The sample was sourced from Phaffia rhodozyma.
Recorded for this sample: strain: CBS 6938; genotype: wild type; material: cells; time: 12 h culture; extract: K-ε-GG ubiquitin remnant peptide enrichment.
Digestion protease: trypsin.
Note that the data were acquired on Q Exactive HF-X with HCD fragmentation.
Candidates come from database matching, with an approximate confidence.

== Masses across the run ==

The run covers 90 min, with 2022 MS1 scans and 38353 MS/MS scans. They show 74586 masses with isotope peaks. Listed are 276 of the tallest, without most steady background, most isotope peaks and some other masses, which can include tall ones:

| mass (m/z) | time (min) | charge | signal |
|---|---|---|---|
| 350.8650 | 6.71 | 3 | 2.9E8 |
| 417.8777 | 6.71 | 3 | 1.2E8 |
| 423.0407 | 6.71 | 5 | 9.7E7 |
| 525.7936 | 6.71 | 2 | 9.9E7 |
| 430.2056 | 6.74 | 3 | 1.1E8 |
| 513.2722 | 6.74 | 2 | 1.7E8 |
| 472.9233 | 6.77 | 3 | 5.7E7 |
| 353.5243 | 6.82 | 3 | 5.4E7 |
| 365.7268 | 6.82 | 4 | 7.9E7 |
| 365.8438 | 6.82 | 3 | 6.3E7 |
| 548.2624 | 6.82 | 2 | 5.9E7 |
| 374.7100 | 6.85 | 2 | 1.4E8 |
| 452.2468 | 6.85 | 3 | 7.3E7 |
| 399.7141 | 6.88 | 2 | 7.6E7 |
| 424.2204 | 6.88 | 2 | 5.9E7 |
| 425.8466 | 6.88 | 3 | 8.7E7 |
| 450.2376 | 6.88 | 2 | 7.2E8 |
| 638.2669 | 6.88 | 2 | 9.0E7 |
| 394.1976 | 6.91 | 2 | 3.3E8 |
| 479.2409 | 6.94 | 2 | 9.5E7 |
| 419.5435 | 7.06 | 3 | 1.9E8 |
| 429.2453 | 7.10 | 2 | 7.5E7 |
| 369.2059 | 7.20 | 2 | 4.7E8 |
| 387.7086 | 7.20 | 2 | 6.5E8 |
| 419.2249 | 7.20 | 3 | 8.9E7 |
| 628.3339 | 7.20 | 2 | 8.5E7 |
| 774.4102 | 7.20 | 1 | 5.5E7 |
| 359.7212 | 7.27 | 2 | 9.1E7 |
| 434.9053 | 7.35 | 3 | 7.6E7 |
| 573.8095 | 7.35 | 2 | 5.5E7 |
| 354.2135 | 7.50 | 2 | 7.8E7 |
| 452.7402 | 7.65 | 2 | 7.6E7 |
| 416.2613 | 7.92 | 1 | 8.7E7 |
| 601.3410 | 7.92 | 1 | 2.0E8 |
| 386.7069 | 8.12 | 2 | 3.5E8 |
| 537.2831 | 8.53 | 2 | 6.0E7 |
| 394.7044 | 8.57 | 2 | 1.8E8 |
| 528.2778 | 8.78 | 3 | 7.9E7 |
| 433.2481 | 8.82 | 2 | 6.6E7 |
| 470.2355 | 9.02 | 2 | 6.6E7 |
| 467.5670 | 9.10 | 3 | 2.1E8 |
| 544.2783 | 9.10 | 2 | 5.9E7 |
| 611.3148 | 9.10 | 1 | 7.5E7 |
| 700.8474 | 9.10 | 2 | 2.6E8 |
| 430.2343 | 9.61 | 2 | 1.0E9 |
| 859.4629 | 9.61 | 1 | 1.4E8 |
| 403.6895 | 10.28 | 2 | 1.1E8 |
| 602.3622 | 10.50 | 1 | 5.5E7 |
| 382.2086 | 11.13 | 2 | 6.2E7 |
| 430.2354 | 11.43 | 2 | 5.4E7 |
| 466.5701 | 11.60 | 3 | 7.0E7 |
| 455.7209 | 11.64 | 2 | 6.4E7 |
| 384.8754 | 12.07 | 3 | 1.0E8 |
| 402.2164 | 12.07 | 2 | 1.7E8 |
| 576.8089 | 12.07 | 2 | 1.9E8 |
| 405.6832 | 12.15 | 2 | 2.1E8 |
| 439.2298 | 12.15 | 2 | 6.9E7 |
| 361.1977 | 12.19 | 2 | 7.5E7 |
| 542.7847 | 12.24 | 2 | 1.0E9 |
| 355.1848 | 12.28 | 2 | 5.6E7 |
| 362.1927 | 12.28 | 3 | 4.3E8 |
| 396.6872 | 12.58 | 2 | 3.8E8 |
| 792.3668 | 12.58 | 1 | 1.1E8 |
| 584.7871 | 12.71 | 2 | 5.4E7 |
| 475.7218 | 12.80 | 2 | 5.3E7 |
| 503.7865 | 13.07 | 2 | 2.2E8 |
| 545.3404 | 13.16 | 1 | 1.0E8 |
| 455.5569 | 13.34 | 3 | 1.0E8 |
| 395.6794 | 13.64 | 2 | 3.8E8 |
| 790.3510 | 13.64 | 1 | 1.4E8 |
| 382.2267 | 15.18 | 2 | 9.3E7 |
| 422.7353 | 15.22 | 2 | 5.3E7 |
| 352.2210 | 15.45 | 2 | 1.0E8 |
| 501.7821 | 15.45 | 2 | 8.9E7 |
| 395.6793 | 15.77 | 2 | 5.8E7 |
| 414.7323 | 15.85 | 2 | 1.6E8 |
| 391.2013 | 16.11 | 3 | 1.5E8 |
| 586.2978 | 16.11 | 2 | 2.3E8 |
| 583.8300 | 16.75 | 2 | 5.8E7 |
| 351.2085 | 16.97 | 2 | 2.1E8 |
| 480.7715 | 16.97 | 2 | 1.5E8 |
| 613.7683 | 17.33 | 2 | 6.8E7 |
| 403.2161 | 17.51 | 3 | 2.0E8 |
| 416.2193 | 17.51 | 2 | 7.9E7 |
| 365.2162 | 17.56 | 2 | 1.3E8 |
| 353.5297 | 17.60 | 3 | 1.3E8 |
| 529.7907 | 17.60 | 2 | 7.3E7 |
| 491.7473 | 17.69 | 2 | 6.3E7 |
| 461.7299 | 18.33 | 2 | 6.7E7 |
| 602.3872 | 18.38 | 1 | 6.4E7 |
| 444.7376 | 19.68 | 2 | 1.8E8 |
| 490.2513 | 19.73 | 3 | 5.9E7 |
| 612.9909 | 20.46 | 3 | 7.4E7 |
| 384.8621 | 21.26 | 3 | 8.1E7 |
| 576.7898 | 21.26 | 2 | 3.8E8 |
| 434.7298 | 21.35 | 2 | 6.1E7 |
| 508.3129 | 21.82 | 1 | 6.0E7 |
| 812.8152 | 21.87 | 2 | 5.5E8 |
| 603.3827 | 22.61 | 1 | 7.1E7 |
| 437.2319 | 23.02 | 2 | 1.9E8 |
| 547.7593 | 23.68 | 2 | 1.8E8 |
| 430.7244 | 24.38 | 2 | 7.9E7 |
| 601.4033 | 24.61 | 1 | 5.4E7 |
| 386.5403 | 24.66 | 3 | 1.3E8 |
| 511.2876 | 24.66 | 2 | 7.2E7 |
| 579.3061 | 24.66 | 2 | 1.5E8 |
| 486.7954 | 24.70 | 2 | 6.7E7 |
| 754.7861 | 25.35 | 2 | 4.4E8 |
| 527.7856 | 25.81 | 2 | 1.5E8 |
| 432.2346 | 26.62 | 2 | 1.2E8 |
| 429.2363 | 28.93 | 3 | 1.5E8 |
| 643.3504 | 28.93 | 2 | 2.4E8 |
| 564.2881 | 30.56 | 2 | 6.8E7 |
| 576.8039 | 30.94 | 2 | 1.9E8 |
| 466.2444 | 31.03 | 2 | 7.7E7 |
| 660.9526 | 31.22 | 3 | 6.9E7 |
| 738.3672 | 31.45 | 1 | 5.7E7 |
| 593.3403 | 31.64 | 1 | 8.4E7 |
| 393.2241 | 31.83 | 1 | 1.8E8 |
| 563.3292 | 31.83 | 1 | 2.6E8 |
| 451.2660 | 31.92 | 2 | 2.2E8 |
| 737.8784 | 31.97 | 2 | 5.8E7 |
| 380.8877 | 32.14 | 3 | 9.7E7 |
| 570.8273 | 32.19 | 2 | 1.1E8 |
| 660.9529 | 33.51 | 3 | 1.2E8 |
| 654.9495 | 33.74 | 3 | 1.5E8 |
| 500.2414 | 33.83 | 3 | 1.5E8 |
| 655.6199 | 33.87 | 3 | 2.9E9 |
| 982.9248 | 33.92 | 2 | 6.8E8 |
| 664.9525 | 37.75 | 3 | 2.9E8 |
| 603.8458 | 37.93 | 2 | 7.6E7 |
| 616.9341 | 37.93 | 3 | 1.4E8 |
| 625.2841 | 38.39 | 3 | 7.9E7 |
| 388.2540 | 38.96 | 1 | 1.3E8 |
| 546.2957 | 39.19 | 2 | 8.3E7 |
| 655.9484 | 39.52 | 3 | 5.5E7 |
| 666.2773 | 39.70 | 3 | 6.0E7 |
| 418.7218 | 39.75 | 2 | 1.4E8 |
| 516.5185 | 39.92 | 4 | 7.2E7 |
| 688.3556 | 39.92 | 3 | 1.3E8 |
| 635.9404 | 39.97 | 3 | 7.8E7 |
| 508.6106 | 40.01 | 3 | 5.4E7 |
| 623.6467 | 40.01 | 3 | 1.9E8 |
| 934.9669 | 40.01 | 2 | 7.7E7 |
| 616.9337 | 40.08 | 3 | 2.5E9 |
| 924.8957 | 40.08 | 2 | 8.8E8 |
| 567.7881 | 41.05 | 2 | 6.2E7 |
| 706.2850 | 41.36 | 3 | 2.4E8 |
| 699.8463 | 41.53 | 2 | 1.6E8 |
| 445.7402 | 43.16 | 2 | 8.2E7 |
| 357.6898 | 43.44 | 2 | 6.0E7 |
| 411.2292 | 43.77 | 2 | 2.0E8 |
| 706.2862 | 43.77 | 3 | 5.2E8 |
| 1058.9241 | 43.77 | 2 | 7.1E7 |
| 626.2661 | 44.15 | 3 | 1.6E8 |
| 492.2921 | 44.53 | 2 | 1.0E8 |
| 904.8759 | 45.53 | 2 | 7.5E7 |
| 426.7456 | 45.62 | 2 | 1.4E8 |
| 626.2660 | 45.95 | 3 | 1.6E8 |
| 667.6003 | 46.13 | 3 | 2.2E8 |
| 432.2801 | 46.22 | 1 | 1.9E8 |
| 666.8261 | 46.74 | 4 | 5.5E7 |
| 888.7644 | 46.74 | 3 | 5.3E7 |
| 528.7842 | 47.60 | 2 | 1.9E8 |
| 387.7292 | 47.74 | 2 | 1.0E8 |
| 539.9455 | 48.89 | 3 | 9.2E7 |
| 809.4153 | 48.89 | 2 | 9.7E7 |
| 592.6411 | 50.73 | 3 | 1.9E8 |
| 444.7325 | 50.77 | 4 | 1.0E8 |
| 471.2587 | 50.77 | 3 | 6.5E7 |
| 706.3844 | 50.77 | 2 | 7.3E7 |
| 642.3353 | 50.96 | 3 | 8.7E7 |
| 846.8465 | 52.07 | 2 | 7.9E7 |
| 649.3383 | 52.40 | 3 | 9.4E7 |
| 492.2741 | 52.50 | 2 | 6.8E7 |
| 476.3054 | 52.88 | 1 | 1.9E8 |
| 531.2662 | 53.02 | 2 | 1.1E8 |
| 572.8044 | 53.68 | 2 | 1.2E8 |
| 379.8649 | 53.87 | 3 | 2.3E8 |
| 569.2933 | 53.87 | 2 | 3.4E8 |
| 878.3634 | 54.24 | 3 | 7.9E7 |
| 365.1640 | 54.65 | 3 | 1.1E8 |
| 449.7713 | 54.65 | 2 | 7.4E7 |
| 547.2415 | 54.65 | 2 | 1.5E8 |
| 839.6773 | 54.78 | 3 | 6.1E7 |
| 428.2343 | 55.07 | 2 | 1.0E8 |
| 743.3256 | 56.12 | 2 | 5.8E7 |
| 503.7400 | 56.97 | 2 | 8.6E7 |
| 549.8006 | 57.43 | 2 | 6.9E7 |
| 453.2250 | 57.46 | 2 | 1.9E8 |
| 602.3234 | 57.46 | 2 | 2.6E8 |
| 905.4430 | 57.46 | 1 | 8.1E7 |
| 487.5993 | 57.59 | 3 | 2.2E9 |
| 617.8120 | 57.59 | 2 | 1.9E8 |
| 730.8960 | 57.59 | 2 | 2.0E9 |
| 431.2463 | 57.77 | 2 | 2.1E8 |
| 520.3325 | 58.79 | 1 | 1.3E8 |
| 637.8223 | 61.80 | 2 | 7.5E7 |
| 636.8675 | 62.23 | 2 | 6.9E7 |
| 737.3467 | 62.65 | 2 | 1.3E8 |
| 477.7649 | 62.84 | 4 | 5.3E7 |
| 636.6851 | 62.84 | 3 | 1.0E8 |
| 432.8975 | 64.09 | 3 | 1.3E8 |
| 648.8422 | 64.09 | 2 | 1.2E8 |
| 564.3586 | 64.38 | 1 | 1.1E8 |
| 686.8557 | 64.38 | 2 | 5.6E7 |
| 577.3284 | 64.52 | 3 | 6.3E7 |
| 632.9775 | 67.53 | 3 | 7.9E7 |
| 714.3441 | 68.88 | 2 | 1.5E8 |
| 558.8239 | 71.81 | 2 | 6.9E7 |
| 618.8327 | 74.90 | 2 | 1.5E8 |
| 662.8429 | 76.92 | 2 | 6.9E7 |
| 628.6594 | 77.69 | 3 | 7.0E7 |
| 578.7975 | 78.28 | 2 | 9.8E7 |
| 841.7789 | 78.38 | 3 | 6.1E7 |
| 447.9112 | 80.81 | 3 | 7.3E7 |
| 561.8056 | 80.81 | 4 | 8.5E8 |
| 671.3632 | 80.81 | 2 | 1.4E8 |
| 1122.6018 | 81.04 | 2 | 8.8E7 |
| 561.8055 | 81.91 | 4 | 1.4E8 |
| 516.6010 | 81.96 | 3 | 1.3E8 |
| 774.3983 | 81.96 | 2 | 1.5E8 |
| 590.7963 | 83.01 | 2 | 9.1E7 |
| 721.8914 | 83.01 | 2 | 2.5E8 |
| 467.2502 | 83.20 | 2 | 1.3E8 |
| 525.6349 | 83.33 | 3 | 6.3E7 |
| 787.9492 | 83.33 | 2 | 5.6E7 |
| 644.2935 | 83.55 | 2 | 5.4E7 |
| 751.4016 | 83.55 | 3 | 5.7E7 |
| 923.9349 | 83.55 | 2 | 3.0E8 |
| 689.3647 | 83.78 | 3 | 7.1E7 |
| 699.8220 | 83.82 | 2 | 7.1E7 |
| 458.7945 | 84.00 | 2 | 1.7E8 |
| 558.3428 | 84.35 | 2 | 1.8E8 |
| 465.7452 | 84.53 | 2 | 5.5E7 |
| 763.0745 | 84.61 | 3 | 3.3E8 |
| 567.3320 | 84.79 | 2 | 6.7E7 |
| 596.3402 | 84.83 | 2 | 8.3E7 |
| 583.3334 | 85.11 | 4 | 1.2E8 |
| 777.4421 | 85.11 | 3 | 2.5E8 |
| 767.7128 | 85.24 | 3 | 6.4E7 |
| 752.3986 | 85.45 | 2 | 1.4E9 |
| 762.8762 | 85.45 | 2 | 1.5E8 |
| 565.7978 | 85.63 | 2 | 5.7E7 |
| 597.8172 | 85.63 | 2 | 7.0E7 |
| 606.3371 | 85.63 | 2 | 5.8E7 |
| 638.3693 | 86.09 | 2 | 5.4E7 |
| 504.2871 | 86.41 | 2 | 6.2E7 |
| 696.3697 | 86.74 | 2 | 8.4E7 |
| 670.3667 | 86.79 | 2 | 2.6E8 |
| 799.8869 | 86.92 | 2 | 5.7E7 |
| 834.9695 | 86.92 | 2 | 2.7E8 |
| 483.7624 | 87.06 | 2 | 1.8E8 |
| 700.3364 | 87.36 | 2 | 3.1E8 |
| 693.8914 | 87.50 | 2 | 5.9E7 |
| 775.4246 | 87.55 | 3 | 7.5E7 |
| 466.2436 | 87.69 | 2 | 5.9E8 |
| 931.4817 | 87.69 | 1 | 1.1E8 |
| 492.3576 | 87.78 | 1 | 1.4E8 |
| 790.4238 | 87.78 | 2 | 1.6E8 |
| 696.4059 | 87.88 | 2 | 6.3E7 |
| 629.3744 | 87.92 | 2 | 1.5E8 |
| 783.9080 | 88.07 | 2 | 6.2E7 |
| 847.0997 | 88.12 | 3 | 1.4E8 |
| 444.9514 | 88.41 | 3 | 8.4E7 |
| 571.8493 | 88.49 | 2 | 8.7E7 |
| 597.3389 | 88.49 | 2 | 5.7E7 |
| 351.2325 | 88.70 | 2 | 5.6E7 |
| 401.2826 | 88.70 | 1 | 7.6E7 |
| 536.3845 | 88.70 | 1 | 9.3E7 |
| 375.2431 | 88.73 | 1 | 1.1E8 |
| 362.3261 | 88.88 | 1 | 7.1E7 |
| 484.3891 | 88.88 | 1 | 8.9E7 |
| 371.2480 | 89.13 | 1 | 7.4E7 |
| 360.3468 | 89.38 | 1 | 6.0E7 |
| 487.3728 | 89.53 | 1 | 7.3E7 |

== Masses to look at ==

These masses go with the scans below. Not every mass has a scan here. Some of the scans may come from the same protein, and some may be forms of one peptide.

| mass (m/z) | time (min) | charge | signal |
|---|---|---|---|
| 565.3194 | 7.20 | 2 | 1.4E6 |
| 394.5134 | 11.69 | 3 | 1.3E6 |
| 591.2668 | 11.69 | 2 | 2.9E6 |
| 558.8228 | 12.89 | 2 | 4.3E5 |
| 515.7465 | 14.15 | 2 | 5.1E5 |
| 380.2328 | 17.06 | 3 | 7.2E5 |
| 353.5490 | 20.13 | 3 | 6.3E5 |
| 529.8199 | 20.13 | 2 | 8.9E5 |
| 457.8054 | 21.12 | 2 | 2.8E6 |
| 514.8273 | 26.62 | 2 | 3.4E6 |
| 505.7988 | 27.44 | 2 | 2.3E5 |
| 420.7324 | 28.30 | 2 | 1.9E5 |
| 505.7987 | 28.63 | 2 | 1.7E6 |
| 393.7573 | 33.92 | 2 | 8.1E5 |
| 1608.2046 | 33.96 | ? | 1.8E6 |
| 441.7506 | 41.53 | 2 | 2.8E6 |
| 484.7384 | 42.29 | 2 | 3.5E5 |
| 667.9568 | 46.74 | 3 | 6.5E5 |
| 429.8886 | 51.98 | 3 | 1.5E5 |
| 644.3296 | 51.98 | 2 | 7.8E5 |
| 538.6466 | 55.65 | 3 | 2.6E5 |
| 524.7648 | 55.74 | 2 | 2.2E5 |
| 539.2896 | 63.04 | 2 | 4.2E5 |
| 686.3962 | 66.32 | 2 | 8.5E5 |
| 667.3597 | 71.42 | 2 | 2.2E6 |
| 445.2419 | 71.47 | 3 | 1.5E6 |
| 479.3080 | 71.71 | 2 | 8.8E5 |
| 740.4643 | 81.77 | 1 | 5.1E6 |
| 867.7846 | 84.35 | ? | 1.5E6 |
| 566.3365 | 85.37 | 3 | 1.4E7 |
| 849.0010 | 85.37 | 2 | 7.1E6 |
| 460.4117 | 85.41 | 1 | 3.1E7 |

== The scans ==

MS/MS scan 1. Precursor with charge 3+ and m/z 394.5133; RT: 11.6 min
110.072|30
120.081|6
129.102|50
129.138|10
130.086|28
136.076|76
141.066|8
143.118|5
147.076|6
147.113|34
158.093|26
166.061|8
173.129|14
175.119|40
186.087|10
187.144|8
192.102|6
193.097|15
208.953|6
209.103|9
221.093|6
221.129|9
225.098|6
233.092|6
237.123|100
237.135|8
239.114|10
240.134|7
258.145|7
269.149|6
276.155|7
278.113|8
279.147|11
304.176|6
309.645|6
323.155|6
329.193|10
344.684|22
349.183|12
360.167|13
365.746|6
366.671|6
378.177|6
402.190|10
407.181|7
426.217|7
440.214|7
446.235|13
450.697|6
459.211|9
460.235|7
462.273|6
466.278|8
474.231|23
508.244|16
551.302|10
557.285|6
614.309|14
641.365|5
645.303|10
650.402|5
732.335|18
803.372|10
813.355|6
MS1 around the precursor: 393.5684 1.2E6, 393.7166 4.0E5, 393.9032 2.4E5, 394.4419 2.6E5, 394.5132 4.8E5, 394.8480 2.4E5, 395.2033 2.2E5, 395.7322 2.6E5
Sequence: TYNASHTMEK [very high, 99%]
Fragment assignments: 110.072 is imm H | 129.102 is y1-H2O | 130.086 is y1-NH3 | 136.076 is imm Y | 147.113 is y1 | 158.093 is int(NA-CO) | 186.087 is int(NA) | 225.098 is int(SH) | 237.123 is a2 | 239.114 is int(HT) | 258.145 is y2-H2O | 276.155 is y2 | 278.113 is int(YN) | 323.155 is y5(2+) | 366.671 is y6(2+) | 402.190 is y7(2+) | 450.697 is y8-NH3(2+) | 459.211 is y8(2+) | 508.244 is y4 | 645.303 is y5 | 732.335 is y6 | 803.372 is y7

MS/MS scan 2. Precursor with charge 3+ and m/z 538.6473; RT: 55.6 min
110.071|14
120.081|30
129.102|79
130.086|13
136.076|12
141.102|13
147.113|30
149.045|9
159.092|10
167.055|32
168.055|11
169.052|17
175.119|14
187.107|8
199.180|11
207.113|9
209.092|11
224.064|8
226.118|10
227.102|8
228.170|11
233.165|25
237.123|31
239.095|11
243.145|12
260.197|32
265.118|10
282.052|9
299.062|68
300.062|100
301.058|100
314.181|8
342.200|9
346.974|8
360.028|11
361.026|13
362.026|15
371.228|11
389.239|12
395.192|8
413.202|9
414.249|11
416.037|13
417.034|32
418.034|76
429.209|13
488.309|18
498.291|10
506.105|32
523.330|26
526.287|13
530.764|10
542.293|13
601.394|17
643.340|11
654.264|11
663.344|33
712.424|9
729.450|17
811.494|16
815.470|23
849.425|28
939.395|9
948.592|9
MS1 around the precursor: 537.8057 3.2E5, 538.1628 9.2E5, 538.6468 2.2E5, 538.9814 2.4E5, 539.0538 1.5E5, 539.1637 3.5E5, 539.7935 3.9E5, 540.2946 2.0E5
Sequence: NKADLTK[GG]QLVELK [very high, 99%]
Fragment assignments: 129.102 is y1-H2O | 130.086 is y1-NH3 | 147.113 is y1 | 226.118 is b2-NH3 | 243.145 is b2 | 260.197 is y2 | 314.181 is b3 | 371.228 is y3-H2O | 389.239 is y3 | 429.209 is b4 | 488.309 is y4 | 542.293 is b5 | 601.394 is y5 | 643.340 is b6 | 712.424 is y6-NH3 | 729.450 is y6

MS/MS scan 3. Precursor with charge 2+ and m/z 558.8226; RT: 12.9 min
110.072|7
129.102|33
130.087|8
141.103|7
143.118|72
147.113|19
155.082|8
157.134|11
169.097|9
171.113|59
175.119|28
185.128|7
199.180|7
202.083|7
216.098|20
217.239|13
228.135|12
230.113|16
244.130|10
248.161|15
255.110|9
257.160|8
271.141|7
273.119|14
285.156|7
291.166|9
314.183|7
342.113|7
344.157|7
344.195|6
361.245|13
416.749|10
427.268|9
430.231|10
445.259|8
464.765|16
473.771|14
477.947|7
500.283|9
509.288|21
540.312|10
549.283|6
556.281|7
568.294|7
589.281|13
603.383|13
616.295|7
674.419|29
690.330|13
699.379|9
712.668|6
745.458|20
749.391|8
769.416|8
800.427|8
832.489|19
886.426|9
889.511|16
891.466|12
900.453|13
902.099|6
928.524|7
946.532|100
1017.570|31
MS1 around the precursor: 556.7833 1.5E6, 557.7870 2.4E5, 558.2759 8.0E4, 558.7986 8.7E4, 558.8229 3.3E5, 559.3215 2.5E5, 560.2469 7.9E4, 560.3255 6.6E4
Sequence: VAGGSAAK[GG]LTK [very high, 99%]
Fragment assignments: 129.102 is y1-H2O | 130.087 is y1-NH3 | 143.118 is a2 | 147.113 is y1 | 171.113 is b2 | 202.083 is int(GGS) | 216.098 is int(GSA) | 228.135 is b3 | 230.113 is int(SAA) | 248.161 is y2 | 257.160 is a4 | 273.119 is int(AGGS) | 285.156 is b4 | 314.183 is int(AK[GG]) | 361.245 is y3 | 416.749 is y7(2+) | 427.268 is int(AK[GG]L) | 445.259 is y8(2+) | 464.765 is y9-H2O(2+) | 473.771 is y9(2+) | 500.283 is y10-H2O(2+) | 509.288 is y10(2+) | 603.383 is y4 | 674.419 is y5 | 745.458 is y6 | 832.489 is y7 | 889.511 is y8 | 928.524 is y9-H2O | 946.532 is y9 | 1017.570 is y10

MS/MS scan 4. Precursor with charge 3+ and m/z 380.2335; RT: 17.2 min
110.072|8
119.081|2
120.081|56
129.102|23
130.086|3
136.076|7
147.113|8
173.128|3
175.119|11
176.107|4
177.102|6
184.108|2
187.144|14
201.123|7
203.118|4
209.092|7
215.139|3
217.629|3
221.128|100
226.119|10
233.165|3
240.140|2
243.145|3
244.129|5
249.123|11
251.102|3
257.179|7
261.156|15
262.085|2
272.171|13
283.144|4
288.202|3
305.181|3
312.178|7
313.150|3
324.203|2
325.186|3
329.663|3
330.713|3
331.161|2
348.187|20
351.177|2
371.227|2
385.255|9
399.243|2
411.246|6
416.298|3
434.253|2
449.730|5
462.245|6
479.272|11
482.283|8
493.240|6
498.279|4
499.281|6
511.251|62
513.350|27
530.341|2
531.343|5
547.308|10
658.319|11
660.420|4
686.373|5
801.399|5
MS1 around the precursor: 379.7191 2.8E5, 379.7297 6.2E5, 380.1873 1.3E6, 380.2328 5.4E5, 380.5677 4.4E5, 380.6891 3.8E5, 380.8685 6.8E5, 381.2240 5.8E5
Sequence: KNVHFPLRK [very high, 99%]
Fragment assignments: 110.072 is imm H | 120.081 is imm F | 129.102 is y1-H2O | 130.086 is y1-NH3 | 147.113 is y1 | 226.119 is b2-NH3 | 240.140 is b4(2+) | 243.145 is b2 | 257.179 is y4(2+) | 324.203 is b3-H2O | 325.186 is b3-NH3 | 330.713 is y5(2+) | 351.177 is int(NVH) | 399.243 is y6(2+) | 416.298 is y3 | 462.245 is b4-NH3 | 479.272 is b4 | 513.350 is y4 | 660.420 is y5
Probable co-eluting peptide: NKPDGFAVHR, 3+, precursor 380.87. Ions: 175.119 is y1 | 312.178 is y2 | 411.246 is y3 | 482.283 is y4 | 686.373 is y6 | 801.399 is y7

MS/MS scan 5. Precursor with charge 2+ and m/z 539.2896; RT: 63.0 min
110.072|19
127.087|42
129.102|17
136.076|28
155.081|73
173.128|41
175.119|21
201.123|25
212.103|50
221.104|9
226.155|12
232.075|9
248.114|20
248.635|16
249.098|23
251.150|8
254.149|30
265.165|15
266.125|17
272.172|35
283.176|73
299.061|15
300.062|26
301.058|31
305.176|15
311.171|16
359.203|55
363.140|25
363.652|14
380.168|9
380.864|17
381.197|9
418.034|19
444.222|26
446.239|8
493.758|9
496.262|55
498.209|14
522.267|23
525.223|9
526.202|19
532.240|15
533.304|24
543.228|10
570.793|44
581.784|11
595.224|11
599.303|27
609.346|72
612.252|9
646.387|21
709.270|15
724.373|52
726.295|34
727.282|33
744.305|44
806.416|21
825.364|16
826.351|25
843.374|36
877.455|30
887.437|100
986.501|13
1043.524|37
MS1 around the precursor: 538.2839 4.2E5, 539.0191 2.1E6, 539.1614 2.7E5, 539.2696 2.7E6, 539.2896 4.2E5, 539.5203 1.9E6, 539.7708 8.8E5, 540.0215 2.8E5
Sequence: SLAC[Carbamidomethyl]LSSIAR [high, 90%]
Fragment assignments: 173.128 is a2 | 175.119 is y1 | 201.123 is b2 | 254.149 is b3-H2O | 533.304 is y5 | 646.387 is y6 | 806.416 is y7 | 877.455 is y8
Probable co-eluting peptide: QHNYSNVIGPGVYDIHSPR, 4+, precursor 539.02. Ions: 266.125 is b2 | 272.172 is y2 | 359.203 is y3 | 380.168 is b3 | 496.262 is y4 | 543.228 is b4 | 609.346 is y5 | 724.373 is y6 | 744.305 is b6 | 843.374 is b7 | 887.437 is y7 | 986.501 is y8 | 1043.524 is y9

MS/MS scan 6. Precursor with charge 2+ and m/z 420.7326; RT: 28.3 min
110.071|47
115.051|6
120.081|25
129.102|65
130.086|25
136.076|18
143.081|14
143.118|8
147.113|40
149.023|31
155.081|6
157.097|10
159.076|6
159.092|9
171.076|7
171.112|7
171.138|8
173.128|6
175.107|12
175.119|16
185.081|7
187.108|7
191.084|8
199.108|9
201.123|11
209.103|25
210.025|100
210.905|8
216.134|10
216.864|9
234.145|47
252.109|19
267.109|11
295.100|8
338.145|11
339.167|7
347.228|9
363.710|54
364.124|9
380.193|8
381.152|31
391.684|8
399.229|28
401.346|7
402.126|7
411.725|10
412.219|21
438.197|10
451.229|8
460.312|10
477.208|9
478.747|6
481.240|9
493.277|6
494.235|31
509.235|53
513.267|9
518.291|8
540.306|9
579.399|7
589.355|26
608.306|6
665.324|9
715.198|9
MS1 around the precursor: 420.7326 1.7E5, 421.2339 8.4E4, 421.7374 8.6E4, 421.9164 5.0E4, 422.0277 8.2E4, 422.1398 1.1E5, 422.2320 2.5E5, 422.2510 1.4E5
Sequence: [Carbamyl]-AHELISK [high, 90%]
Fragment assignments: 110.071 is imm H | 115.051 is b1 | 129.102 is y1-H2O | 130.086 is y1-NH3 | 147.113 is y1 | 216.134 is y2-H2O | 234.145 is y2 | 252.109 is b2 | 347.228 is y3 | 363.710 is y6(2+) | 380.193 is int(HEL) | 381.152 is b3 | 411.725 is precursor-H2O(2+) | 412.219 is precursor-NH3(2+) | 460.312 is y4 | 493.277 is int(HELI) | 494.235 is b4 | 589.355 is y5

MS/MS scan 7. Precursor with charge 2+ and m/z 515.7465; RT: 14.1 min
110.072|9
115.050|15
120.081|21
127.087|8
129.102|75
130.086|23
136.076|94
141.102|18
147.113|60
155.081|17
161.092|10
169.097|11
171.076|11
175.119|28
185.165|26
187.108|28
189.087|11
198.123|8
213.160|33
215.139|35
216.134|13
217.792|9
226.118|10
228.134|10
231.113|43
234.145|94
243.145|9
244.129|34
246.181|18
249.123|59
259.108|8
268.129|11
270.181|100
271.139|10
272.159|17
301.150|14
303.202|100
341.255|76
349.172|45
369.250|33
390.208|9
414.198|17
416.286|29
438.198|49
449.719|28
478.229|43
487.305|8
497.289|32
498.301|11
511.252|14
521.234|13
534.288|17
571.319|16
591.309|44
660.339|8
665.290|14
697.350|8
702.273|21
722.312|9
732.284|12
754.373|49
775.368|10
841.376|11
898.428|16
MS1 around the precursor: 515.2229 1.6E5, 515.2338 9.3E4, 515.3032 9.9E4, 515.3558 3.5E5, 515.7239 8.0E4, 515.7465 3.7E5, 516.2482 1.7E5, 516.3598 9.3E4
Sequence: EFYK[GG]DSK [high, 95%]
Fragment assignments: 120.081 is imm F | 129.102 is y1-H2O | 130.086 is y1-NH3 | 136.076 is imm Y | 147.113 is y1 | 216.134 is y2-H2O | 234.145 is y2 | 249.123 is a2 | 259.108 is b2-H2O | 349.172 is y3 | 521.234 is int(YK[GG]D) | 591.309 is y4 | 665.290 is b4-NH3 | 754.373 is y5

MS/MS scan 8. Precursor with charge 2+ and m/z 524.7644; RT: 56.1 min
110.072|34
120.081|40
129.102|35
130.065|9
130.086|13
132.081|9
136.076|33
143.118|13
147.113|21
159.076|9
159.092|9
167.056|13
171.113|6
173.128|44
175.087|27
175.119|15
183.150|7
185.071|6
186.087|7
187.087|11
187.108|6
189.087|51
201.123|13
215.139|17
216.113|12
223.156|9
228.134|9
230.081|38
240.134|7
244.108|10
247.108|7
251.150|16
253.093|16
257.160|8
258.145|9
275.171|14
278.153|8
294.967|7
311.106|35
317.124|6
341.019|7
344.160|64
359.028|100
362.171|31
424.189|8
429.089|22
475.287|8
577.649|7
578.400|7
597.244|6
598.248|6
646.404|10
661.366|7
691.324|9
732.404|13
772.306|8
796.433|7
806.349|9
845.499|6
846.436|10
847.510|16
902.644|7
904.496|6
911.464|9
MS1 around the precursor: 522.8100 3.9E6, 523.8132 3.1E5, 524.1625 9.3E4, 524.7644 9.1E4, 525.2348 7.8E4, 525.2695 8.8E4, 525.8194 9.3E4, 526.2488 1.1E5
Sequence: HDVVFFER [high, 90%]
Fragment assignments: 110.072 is imm H | 120.081 is imm F | 175.119 is y1 | 253.093 is b2 | 796.433 is y6 | 911.464 is y7

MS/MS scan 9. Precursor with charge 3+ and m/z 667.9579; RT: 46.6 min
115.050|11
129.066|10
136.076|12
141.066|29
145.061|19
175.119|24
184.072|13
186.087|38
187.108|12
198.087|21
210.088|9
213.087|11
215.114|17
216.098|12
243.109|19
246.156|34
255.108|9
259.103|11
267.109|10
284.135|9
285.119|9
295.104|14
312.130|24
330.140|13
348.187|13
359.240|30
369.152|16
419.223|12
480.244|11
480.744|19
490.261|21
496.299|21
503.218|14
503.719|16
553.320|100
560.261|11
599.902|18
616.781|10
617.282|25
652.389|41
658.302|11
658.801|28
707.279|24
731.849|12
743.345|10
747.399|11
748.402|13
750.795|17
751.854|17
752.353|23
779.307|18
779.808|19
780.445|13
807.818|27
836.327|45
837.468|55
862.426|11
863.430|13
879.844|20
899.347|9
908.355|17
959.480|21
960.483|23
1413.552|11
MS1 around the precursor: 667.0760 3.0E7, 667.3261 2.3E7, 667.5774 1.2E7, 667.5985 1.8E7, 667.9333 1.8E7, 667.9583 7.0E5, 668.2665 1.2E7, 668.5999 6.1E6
Sequence: no reliable match
Several fragments fit a peptide of similar m/z: TNHHGHTGYINTVSVSPDGSLAASGGK, 4+, precursor 666.83. Ions: 216.098 is b2 | 348.187 is y4 | 419.223 is y5 | 490.261 is y6 | 747.399 is y9 | 862.426 is y10 | 959.480 is y11

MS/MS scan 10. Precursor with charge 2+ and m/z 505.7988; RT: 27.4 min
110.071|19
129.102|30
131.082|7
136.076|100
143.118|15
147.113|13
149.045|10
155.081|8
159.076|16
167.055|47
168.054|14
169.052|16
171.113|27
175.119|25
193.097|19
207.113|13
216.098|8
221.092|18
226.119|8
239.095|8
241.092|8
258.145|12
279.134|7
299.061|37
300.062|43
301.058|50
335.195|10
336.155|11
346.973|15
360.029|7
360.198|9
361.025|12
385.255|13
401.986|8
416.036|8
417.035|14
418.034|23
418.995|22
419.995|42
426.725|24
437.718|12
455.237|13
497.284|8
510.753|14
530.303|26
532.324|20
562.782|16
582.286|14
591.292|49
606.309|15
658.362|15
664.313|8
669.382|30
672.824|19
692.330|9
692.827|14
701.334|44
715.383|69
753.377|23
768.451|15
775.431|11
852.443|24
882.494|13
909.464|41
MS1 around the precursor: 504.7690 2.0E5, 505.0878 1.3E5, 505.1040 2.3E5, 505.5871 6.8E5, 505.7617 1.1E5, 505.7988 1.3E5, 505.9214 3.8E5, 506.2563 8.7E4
Compared with scan 4, the neutral mass is about 128.10 Da lighter. Shifted by that mass, divided by the ion's charge: scan 4's y4 to 385.255 (y3 here), y5 to 532.324 (y4 here), y6(2+) to 335.195 (y5(2+) here).
Sequence: KNVHFPLR [high, 90%]
Fragment assignments: 110.071 is imm H | 175.119 is y1 | 226.119 is b2-NH3 | 335.195 is y5(2+) | 385.255 is y3 | 497.284 is precursor-NH3(2+) | 532.324 is y4 | 669.382 is y5 | 768.451 is y6 | 882.494 is y7

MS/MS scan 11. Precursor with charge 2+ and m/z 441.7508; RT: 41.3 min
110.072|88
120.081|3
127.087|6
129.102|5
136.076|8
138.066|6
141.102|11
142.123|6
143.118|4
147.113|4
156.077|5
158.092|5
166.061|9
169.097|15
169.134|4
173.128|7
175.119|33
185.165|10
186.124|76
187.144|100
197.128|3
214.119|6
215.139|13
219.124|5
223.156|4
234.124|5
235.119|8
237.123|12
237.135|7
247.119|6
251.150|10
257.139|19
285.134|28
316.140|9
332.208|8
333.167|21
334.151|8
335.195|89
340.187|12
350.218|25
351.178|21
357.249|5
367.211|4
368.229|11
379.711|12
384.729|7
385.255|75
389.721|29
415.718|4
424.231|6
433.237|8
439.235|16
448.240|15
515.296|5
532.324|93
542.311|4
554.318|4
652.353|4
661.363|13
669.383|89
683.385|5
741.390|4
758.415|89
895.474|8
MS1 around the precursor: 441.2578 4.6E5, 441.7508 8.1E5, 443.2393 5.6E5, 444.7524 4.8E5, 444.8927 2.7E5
Relative to scan 10, the neutral mass is about 128.10 Da lighter. Recurring here: that scan's y1, y3, y4, y5 and y5(2+).
Sequence: NVHFPLR [very high, 99%]
Fragment assignments: 110.072 is imm H | 120.081 is imm F | 158.092 is y1-NH3 | 175.119 is y1 | 186.124 is a2 | 214.119 is b2 | 237.135 is int(VH) | 257.139 is int(HF-CO) | 285.134 is int(HF) | 333.167 is b3-H2O | 334.151 is b3-NH3 | 335.195 is y5(2+) | 351.178 is b3 | 368.229 is y3-NH3 | 384.729 is y6(2+) | 385.255 is y3 | 433.237 is precursor-NH3(2+) | 515.296 is y4-NH3 | 532.324 is y4 | 652.353 is y5-NH3 | 669.383 is y5

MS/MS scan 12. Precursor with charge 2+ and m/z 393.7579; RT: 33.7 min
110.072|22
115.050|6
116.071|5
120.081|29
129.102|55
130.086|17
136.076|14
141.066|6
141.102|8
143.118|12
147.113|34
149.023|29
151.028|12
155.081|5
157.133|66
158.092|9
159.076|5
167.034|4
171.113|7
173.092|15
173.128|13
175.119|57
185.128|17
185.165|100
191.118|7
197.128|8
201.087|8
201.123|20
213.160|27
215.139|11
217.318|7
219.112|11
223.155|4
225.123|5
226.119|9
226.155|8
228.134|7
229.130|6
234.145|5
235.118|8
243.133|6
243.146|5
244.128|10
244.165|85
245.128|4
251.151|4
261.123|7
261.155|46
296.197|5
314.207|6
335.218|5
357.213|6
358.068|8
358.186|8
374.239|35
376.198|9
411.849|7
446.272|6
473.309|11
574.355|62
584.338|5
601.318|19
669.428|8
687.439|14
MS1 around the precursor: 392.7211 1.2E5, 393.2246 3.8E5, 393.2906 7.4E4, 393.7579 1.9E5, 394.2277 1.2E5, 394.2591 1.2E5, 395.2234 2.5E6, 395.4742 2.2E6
Sequence: VLTVINK [very high, 99%]
Fragment assignments: 129.102 is y1-H2O | 130.086 is y1-NH3 | 147.113 is y1 | 185.165 is a2 | 213.160 is b2 | 243.146 is y2-H2O | 244.128 is y2-NH3 | 261.155 is y2 | 296.197 is b3-H2O | 314.207 is b3 | 335.218 is y6-H2O(2+) | 357.213 is y3-NH3 | 374.239 is y3 | 473.309 is y4 | 574.355 is y5 | 669.428 is y6-H2O | 687.439 is y6

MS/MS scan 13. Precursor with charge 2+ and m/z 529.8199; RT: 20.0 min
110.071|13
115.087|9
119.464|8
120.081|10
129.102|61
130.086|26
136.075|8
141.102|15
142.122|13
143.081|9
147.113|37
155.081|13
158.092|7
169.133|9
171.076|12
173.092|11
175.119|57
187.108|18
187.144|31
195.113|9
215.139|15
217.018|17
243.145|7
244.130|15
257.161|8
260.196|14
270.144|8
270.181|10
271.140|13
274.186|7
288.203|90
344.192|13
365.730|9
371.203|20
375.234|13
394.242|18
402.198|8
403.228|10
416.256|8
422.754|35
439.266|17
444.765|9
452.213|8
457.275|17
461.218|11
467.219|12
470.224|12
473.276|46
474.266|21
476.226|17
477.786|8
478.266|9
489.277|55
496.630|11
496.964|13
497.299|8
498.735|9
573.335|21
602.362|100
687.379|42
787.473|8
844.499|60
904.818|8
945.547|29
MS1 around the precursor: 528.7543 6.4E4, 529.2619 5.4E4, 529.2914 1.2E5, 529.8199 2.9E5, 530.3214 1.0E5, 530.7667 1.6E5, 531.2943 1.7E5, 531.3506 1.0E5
Sequence: LTK[GG]INTVR [very high, 99%]
Fragment assignments: 158.092 is y1-NH3 | 175.119 is y1 | 187.144 is a2 | 215.139 is b2 | 257.161 is y2-NH3 | 274.186 is y2 | 375.234 is y3 | 422.754 is y6(2+) | 439.266 is b3-H2O | 457.275 is b3 | 473.276 is y7(2+) | 489.277 is y4 | 602.362 is y5 | 844.499 is y6 | 945.547 is y7

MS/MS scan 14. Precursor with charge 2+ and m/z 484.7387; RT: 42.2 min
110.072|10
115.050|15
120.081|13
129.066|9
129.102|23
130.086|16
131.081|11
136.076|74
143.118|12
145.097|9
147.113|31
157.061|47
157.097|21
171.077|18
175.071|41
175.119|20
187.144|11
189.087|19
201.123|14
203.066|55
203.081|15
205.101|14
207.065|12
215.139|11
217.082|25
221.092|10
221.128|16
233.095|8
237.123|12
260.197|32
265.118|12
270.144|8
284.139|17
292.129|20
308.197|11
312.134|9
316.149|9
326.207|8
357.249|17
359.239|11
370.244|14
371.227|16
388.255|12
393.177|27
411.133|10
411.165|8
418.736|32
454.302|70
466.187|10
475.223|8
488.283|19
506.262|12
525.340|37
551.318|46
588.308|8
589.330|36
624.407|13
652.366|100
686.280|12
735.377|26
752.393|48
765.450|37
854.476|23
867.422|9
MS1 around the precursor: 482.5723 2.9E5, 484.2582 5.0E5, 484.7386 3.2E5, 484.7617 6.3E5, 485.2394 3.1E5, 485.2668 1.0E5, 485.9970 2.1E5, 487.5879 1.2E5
Sequence: TDYTEALR [very high, 99%]
Fragment assignments: 136.076 is imm Y | 175.119 is y1 | 189.087 is a2 | 217.082 is b2 | 359.239 is y3 | 488.283 is y4 | 589.330 is y5 | 752.393 is y6 | 867.422 is y7
Probable co-eluting peptide: SDITYQLK, 2+, precursor 484.26. Ions: 147.113 is y1 | 203.066 is b2 | 260.197 is y2 | 316.149 is b3 | 388.255 is y3 | 551.318 is y4 | 652.366 is y5 | 765.450 is y6

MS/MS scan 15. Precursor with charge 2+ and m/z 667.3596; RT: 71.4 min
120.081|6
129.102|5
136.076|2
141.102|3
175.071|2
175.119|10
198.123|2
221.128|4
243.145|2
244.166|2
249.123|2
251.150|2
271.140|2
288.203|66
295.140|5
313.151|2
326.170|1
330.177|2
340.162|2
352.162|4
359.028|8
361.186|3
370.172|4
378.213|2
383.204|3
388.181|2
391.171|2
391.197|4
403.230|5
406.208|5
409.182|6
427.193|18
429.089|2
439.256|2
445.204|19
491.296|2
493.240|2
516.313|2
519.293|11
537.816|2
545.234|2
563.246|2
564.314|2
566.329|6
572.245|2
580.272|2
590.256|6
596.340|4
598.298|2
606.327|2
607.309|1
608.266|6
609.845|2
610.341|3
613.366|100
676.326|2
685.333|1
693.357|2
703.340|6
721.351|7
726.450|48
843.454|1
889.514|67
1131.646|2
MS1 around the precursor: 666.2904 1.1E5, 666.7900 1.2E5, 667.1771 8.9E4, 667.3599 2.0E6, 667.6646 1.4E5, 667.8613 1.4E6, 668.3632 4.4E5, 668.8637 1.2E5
Sequence: DSK[GG]YLPLDLR [very high, 99%]
Fragment assignments: 136.076 is imm Y | 175.071 is a2 | 175.119 is y1 | 288.203 is y2 | 326.170 is int(PLD) | 330.177 is int(SK[GG]) | 378.213 is int(K[GG]Y-CO) | 403.230 is y3 | 406.208 is int(K[GG]Y) | 427.193 is b3-H2O | 439.256 is int(LPLD) | 445.204 is b3 | 493.240 is int(SK[GG]Y) | 516.313 is y4 | 519.293 is int(K[GG]YL) | 566.329 is y8(2+) | 580.272 is a4 | 590.256 is b4-H2O | 596.340 is y5-NH3 | 606.327 is int(SK[GG]YL) | 608.266 is b4 | 609.845 is y9(2+) | 613.366 is y5 | 693.357 is a5 | 703.340 is b5-H2O | 721.351 is b5 | 726.450 is y6 | 889.514 is y7 | 1131.646 is y8

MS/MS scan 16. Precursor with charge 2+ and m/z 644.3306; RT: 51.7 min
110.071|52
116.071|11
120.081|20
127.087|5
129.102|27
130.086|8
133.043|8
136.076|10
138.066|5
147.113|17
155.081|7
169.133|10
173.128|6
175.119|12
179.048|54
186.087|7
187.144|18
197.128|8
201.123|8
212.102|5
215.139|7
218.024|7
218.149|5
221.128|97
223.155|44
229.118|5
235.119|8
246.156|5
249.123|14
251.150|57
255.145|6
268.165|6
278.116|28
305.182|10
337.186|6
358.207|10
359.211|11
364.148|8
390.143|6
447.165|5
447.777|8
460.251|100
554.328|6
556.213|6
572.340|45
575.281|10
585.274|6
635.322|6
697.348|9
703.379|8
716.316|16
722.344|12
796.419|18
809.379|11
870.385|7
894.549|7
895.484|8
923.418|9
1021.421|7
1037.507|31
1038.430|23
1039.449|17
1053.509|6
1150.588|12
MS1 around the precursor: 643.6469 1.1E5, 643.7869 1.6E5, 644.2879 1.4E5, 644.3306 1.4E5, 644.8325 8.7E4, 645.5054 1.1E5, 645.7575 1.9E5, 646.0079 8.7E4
Sequence: HLGNYMPGLSAK [very high, 99%]
Fragment assignments: 110.071 is imm H | 129.102 is y1-H2O | 130.086 is y1-NH3 | 136.076 is imm Y | 147.113 is y1 | 201.123 is y2-NH3 | 218.149 is y2 | 223.155 is a2 | 251.150 is b2 | 268.165 is int(PGL) | 305.182 is y3 | 554.328 is y6-H2O | 572.340 is y6 | 585.274 is b5 | 635.322 is precursor-H2O(2+) | 703.379 is y7 | 716.316 is b6 | 870.385 is b8 | 1037.507 is y10 | 1150.588 is y11
Probable co-eluting peptide: TFDNSFDPSTR, 2+, precursor 643.79. Ions: 175.119 is y1 | 249.123 is b2 | 364.148 is b3 | 460.251 is y4 | 722.344 is y6 | 809.379 is y7 | 923.418 is y8

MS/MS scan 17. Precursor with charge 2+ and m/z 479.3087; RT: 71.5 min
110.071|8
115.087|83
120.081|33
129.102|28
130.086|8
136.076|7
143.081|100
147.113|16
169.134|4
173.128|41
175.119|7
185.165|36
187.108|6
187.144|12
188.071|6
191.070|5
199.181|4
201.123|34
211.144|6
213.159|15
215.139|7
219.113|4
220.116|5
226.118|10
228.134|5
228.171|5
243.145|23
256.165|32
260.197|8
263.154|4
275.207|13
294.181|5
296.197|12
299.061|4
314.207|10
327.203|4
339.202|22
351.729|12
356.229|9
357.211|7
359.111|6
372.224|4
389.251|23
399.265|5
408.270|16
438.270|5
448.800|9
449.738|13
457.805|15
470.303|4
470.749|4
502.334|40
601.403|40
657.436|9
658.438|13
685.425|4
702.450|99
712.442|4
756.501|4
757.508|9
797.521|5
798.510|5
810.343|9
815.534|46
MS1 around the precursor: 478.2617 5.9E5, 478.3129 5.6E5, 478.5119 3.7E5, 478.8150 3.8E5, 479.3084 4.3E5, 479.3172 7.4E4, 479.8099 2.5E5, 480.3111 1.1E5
Sequence: [Carbamyl]-VLTVINKK [high, 85%] or something unlisted [very low, 15%]
Fragment assignments: 115.087 is a1 | 129.102 is y1-H2O | 130.086 is y1-NH3 | 143.081 is b1 | 147.113 is y1 | 173.128 is int(TV-CO) | 185.165 is int(VI-CO) | 187.144 is int(LT-CO) | 201.123 is int(TV) | 213.159 is int(VI) | 215.139 is int(LT) | 228.134 is int(IN) | 228.171 is a2 | 243.145 is int(NK) | 256.165 is b2 | 275.207 is y2 | 296.197 is int(LTV-H2O) | 314.207 is int(LTV) | 327.203 is int(VIN) | 339.202 is b3-H2O | 351.729 is y6(2+) | 356.229 is int(INK) | 357.211 is b3 | 372.224 is y3-NH3 | 389.251 is y3 | 399.265 is y7-H2O(2+) | 408.270 is y7(2+) | 438.270 is b4-H2O | 470.303 is precursor-H2O(2+) | 502.334 is y4 | 601.403 is y5 | 685.425 is y6-NH3 | 702.450 is y6 | 797.521 is y7-H2O | 798.510 is y7-NH3 | 815.534 is y7

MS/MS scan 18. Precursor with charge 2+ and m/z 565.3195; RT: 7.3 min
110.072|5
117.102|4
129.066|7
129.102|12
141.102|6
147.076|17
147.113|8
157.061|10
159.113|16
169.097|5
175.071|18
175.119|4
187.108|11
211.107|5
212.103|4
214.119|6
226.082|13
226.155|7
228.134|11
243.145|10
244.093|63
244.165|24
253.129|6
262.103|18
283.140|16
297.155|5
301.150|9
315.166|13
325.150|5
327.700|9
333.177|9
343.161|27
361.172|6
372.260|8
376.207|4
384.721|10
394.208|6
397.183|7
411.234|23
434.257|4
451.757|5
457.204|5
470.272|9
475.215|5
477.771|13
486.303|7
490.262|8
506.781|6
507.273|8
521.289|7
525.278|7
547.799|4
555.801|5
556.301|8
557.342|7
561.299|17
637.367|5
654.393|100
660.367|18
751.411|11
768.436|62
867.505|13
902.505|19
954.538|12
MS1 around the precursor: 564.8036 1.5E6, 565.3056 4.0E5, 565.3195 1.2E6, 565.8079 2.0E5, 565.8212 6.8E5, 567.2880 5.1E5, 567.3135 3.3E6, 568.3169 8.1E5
Sequence: VQK[GG]VAGGSAAK [high, 90%]
Fragment assignments: 129.102 is y1-H2O | 147.113 is y1 | 211.107 is b2-NH3 | 228.134 is b2 | 451.757 is y9(2+) | 470.272 is b3 | 490.262 is y6 | 506.781 is y10-H2O(2+) | 507.273 is y10-NH3(2+) | 561.299 is y7 | 660.367 is y8 | 902.505 is y9
Probable co-eluting peptide: SSSVNPANKPK, 2+, precursor 564.80. Ions: 175.071 is b2 | 244.165 is y2 | 262.103 is b3 | 361.172 is b4 | 372.260 is y3 | 475.215 is b5 | 486.303 is y4 | 557.342 is y5 | 654.393 is y6 | 768.436 is y7 | 867.505 is y8 | 954.538 is y9

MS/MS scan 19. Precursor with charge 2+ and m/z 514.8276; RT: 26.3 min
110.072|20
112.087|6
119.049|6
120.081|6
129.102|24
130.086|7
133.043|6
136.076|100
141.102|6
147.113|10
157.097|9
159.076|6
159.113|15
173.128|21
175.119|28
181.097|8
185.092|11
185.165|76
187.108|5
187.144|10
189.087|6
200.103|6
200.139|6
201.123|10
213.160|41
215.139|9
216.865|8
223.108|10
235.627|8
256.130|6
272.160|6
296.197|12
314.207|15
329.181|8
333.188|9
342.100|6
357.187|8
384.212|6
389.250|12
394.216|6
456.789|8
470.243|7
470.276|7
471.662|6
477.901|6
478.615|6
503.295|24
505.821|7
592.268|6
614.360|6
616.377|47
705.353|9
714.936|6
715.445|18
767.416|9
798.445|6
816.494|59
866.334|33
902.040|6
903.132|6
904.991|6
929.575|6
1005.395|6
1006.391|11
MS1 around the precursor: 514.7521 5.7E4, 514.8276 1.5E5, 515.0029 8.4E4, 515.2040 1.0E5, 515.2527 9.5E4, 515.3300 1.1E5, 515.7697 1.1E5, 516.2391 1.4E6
Relative to scan 12, this peptide measures about 242.14 Da heavier. The peaks in common include scan 12's b2, b3 and y1. Moved by the same mass: scan 12's y2 to 503.295 (y3 here), y3 to 616.377 (y4 here), y4 to 715.445 (y5 here), y5 to 816.494 (y6 here), y6 to 929.575 (y7 here).
Sequence: VLTVINK[GG]K [very high, 99%]
Fragment assignments: 129.102 is y1-H2O | 130.086 is y1-NH3 | 147.113 is y1 | 185.165 is a2 | 213.160 is b2 | 296.197 is b3-H2O | 314.207 is b3 | 389.250 is y2 | 503.295 is y3 | 505.821 is precursor-H2O(2+) | 616.377 is y4 | 715.445 is y5 | 816.494 is y6 | 929.575 is y7

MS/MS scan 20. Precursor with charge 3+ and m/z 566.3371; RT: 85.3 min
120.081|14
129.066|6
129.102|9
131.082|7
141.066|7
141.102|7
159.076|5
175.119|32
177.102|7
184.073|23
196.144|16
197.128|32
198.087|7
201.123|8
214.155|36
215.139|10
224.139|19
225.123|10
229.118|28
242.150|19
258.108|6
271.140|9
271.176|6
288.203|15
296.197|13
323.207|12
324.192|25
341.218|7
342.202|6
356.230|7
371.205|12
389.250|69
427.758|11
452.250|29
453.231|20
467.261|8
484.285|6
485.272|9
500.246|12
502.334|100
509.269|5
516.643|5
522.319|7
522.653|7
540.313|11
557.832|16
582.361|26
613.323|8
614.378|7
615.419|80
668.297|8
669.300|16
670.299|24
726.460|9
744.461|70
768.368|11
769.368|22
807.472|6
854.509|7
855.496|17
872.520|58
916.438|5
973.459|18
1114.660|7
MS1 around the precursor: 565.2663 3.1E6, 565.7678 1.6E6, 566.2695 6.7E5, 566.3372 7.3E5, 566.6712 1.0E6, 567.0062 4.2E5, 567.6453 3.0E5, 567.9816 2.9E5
Sequence: QLVELK[GG]QELLTLR [very high, 99%]
Fragment assignments: 175.119 is y1 | 197.128 is int(LT-H2O) | 201.123 is int(VE-CO) | 214.155 is a2 | 215.139 is int(LT) | 224.139 is b2-H2O | 225.123 is b2-NH3 | 229.118 is int(VE) | 242.150 is b2 | 258.108 is int(QE) | 271.176 is y2-NH3 | 288.203 is y2 | 323.207 is b3-H2O | 324.192 is b3-NH3 | 341.218 is b3 | 342.202 is int(LVE) | 356.230 is int(LK[GG]) | 371.205 is int(K[GG]Q) | 389.250 is y3 | 427.758 is y7-H2O(2+) | 452.250 is b4-H2O | 453.231 is b4-NH3 | 467.261 is int(ELK[GG]-H2O) | 484.285 is int(LK[GG]Q) | 485.272 is int(ELK[GG]) | 500.246 is int(K[GG]QE) | 502.334 is y4 | 557.832 is y8(2+) | 614.378 is y9(2+) | 615.419 is y5 | 744.461 is y6 | 807.472 is b6-H2O | 854.509 is y7-H2O | 855.496 is y7-NH3 | 872.520 is y7 | 1114.660 is y8

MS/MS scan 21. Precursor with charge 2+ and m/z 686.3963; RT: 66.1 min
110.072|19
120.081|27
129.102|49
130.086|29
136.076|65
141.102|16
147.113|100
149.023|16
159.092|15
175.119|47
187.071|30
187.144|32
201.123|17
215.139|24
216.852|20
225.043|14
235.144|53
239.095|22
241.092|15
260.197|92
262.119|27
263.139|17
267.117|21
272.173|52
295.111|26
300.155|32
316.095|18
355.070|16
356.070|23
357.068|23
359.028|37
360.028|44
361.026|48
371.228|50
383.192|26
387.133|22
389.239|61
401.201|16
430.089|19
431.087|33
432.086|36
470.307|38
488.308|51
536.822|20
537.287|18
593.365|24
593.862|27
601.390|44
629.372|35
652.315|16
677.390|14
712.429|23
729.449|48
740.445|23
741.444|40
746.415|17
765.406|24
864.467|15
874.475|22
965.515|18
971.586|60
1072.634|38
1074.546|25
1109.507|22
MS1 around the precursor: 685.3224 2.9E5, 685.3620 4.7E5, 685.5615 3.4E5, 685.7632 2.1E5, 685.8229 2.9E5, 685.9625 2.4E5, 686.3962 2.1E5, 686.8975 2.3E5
Against scan 2, this peptide measures about 242.14 Da lighter. The peaks in common include that scan's y1, y2, y3, y4, y5 and y6. Shifted by that mass: that scan's b4 to 187.071 (b2 here), b5 to 300.155 (b3 here), b6 to 401.201 (b4 here).
Sequence: ADLTK[GG]QLVELK [very high, 99%]
Fragment assignments: 129.102 is y1-H2O | 130.086 is y1-NH3 | 147.113 is y1 | 187.071 is b2 | 260.197 is y2 | 300.155 is b3 | 371.228 is y3-H2O | 383.192 is b4-H2O | 389.239 is y3 | 401.201 is b4 | 488.308 is y4 | 536.822 is y8(2+) | 593.365 is y9(2+) | 593.862 is y9(2+) 13C | 601.390 is y5 | 677.390 is precursor-H2O(2+) | 712.429 is y6-NH3 | 729.449 is y6 | 971.586 is y7 | 1072.634 is y8

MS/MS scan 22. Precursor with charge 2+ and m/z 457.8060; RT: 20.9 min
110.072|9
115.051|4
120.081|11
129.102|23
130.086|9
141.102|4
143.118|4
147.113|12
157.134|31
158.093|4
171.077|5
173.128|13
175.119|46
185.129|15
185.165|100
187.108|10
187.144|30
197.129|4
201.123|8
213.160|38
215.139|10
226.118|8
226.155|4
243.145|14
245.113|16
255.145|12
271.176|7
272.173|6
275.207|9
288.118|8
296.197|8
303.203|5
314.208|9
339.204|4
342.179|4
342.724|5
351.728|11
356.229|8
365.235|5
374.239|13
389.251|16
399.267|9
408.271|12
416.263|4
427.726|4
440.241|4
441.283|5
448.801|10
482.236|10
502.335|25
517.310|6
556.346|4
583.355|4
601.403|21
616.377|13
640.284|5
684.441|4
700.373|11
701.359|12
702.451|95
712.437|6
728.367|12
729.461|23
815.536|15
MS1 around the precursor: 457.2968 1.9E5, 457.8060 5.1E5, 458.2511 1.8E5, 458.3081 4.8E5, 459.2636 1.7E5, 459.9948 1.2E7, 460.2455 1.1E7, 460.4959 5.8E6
Against scan 17, this peptide measures about 43.01 Da lighter. The peaks in common include that scan's y2, y3, y4, y5, y6, y6(2+), y7 and y7(2+). Moved by the same mass: scan 17's b2 to 213.160, b3 to 314.208.
Sequence: VLTVINKK [very high, 99%]
Fragment assignments: 129.102 is y1-H2O | 130.086 is y1-NH3 | 147.113 is y1 | 173.128 is int(TV-CO) | 185.165 is a2 | 187.144 is int(LT-CO) | 197.129 is int(LT-H2O) | 201.123 is int(TV) | 213.160 is b2 | 215.139 is int(LT) | 243.145 is int(NK) | 275.207 is y2 | 296.197 is b3-H2O | 314.208 is b3 | 342.724 is y6-H2O(2+) | 351.728 is y6(2+) | 356.229 is int(INK) | 389.251 is y3 | 399.267 is y7-H2O(2+) | 408.271 is y7(2+) | 448.801 is precursor-H2O(2+) | 502.335 is y4 | 601.403 is y5 | 684.441 is y6-H2O | 702.451 is y6 | 815.536 is y7

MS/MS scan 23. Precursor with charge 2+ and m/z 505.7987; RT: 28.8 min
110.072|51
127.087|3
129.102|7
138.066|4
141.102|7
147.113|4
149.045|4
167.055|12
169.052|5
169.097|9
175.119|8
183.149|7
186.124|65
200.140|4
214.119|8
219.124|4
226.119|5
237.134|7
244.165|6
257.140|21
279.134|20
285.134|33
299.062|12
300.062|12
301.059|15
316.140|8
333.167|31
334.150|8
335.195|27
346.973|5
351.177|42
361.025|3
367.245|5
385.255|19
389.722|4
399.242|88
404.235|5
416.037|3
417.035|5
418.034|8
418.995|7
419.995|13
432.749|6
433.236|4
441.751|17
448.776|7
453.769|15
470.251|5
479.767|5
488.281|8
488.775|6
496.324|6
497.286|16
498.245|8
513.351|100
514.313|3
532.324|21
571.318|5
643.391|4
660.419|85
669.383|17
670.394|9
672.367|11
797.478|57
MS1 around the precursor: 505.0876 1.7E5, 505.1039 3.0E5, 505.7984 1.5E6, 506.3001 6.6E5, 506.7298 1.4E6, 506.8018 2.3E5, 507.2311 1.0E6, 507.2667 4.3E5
Relative to scan 11, this peptide measures about 128.10 Da heavier. Recurring here: that scan's b2 and b3. Moved by the same mass, divided by the ion's charge: scan 11's y3 to 513.351 (y4 here), y4 to 660.419 (y5 here), y5 to 797.478 (y6 here), y5(2+) to 399.242 (y6(2+) here), y6(2+) to 448.776 (y7(2+) here).
Sequence: NVHFPLRK [very high, 99%]
Fragment assignments: 110.072 is imm H | 129.102 is y1-H2O | 147.113 is y1 | 186.124 is a2 | 214.119 is b2 | 237.134 is int(VH) | 257.140 is int(HF-CO) | 285.134 is int(HF) | 333.167 is b3-H2O | 334.150 is b3-NH3 | 351.177 is b3 | 367.245 is int(PLR) | 399.242 is y6(2+) | 432.749 is b7(2+) | 448.776 is y7(2+) | 470.251 is a4 | 496.324 is y4-NH3 | 497.286 is precursor-NH3(2+) | 498.245 is b4 | 513.351 is y4 | 514.313 is int(FPLR) | 643.391 is y5-NH3 | 660.419 is y5 | 797.478 is y6

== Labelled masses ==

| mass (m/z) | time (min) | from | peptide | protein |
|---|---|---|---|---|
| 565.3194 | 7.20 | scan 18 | VQK[GG]VAGGSAAK | Ribosomal protein l35 (A0A0F7SJZ7) |
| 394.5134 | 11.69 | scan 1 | TYNASHTMEK | DNA topoisomerase I (A0A0F7SHA4) |
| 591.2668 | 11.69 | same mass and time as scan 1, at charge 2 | TYNASHTMEK | DNA topoisomerase I (A0A0F7SHA4) |
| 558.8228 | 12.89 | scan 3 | VAGGSAAK[GG]LTK | Ribosomal protein l35 (A0A0F7SJZ7) |
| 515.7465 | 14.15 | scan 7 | EFYK[GG]DSK | Ribosomal protein l35 (A0A0F7SJZ7) |
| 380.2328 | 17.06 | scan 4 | KNVHFPLRK | Ribosomal protein l35 (A0A0F7SJZ7) |
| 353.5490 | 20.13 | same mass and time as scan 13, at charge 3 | LTK[GG]INTVR | Ribosomal protein l35 (A0A0F7SJZ7) |
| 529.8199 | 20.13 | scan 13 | LTK[GG]INTVR | Ribosomal protein l35 (A0A0F7SJZ7) |
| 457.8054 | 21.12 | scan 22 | VLTVINKK | Ribosomal protein l35 (A0A0F7SJZ7) |
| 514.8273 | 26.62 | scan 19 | VLTVINK[GG]K | Ribosomal protein l35 (A0A0F7SJZ7) |
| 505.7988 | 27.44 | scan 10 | KNVHFPLR | Ribosomal protein l35 (A0A0F7SJZ7) |
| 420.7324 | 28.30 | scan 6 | [Carbamyl]-AHELISK | Ribosomal protein l35 (A0A0F7SJZ7) |
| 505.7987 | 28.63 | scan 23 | NVHFPLRK | Ribosomal protein l35 (A0A0F7SJZ7) |
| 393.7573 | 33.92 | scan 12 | VLTVINK | Ribosomal protein l35 (A0A0F7SJZ7) |
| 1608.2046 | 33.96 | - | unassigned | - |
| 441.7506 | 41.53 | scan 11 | NVHFPLR | Ribosomal protein l35 (A0A0F7SJZ7) |
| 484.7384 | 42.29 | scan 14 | TDYTEALR | DNA topoisomerase I (A0A0F7SHA4) |
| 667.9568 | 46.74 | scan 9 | unassigned | - |
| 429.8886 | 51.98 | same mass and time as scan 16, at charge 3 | HLGNYMPGLSAK | DNA topoisomerase I (A0A0F7SHA4) |
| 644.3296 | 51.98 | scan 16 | HLGNYMPGLSAK | DNA topoisomerase I (A0A0F7SHA4) |
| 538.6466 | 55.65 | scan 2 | NKADLTK[GG]QLVELK | Ribosomal protein l35 (A0A0F7SJZ7) |
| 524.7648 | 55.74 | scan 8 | HDVVFFER | Elongator complex protein 1 (A0A0F7ST86) |
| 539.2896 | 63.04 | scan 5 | SLAC[Carbamidomethyl]LSSIAR | Elongator complex protein 1 (A0A0F7ST86) |
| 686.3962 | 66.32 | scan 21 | ADLTK[GG]QLVELK | Ribosomal protein l35 (A0A0F7SJZ7) |
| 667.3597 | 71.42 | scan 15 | DSK[GG]YLPLDLR | Ribosomal protein l35 (A0A0F7SJZ7) |
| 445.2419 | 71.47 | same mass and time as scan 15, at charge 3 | DSK[GG]YLPLDLR | Ribosomal protein l35 (A0A0F7SJZ7) |
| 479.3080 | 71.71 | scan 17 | [Carbamyl]-VLTVINKK | Ribosomal protein l35 (A0A0F7SJZ7) |
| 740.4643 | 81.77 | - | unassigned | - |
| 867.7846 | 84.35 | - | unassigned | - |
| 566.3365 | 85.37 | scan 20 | QLVELK[GG]QELLTLR | Ribosomal protein l35 (A0A0F7SJZ7) |
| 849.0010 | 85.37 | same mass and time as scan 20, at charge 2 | QLVELK[GG]QELLTLR | Ribosomal protein l35 (A0A0F7SJZ7) |
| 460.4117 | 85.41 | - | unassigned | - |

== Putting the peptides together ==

- Scans 1, 14 and 16: 3 peptides of DNA topoisomerase I (A0A0F7SHA4, Phaffia rhodozyma). These scans cover residues 580-587, 692-703 and 707-716 of its 956 residues.
- Scans 2, 3, 4, 6, 7, 10, 11, 12, 13, 15, 17, 18, 19, 20, 21, 22 and 23: 15 peptides of Ribosomal protein l35 (A0A0F7SJZ7, Phaffia rhodozyma). These scans cover residues 10-55, 61-68, 75-88 and 114-122 of its 127 residues.
- Scans 5 and 8: 2 peptides of Elongator complex protein 1 (A0A0F7ST86, Phaffia rhodozyma). These scans cover residues 3-12 and 299-306 of its 1324 residues.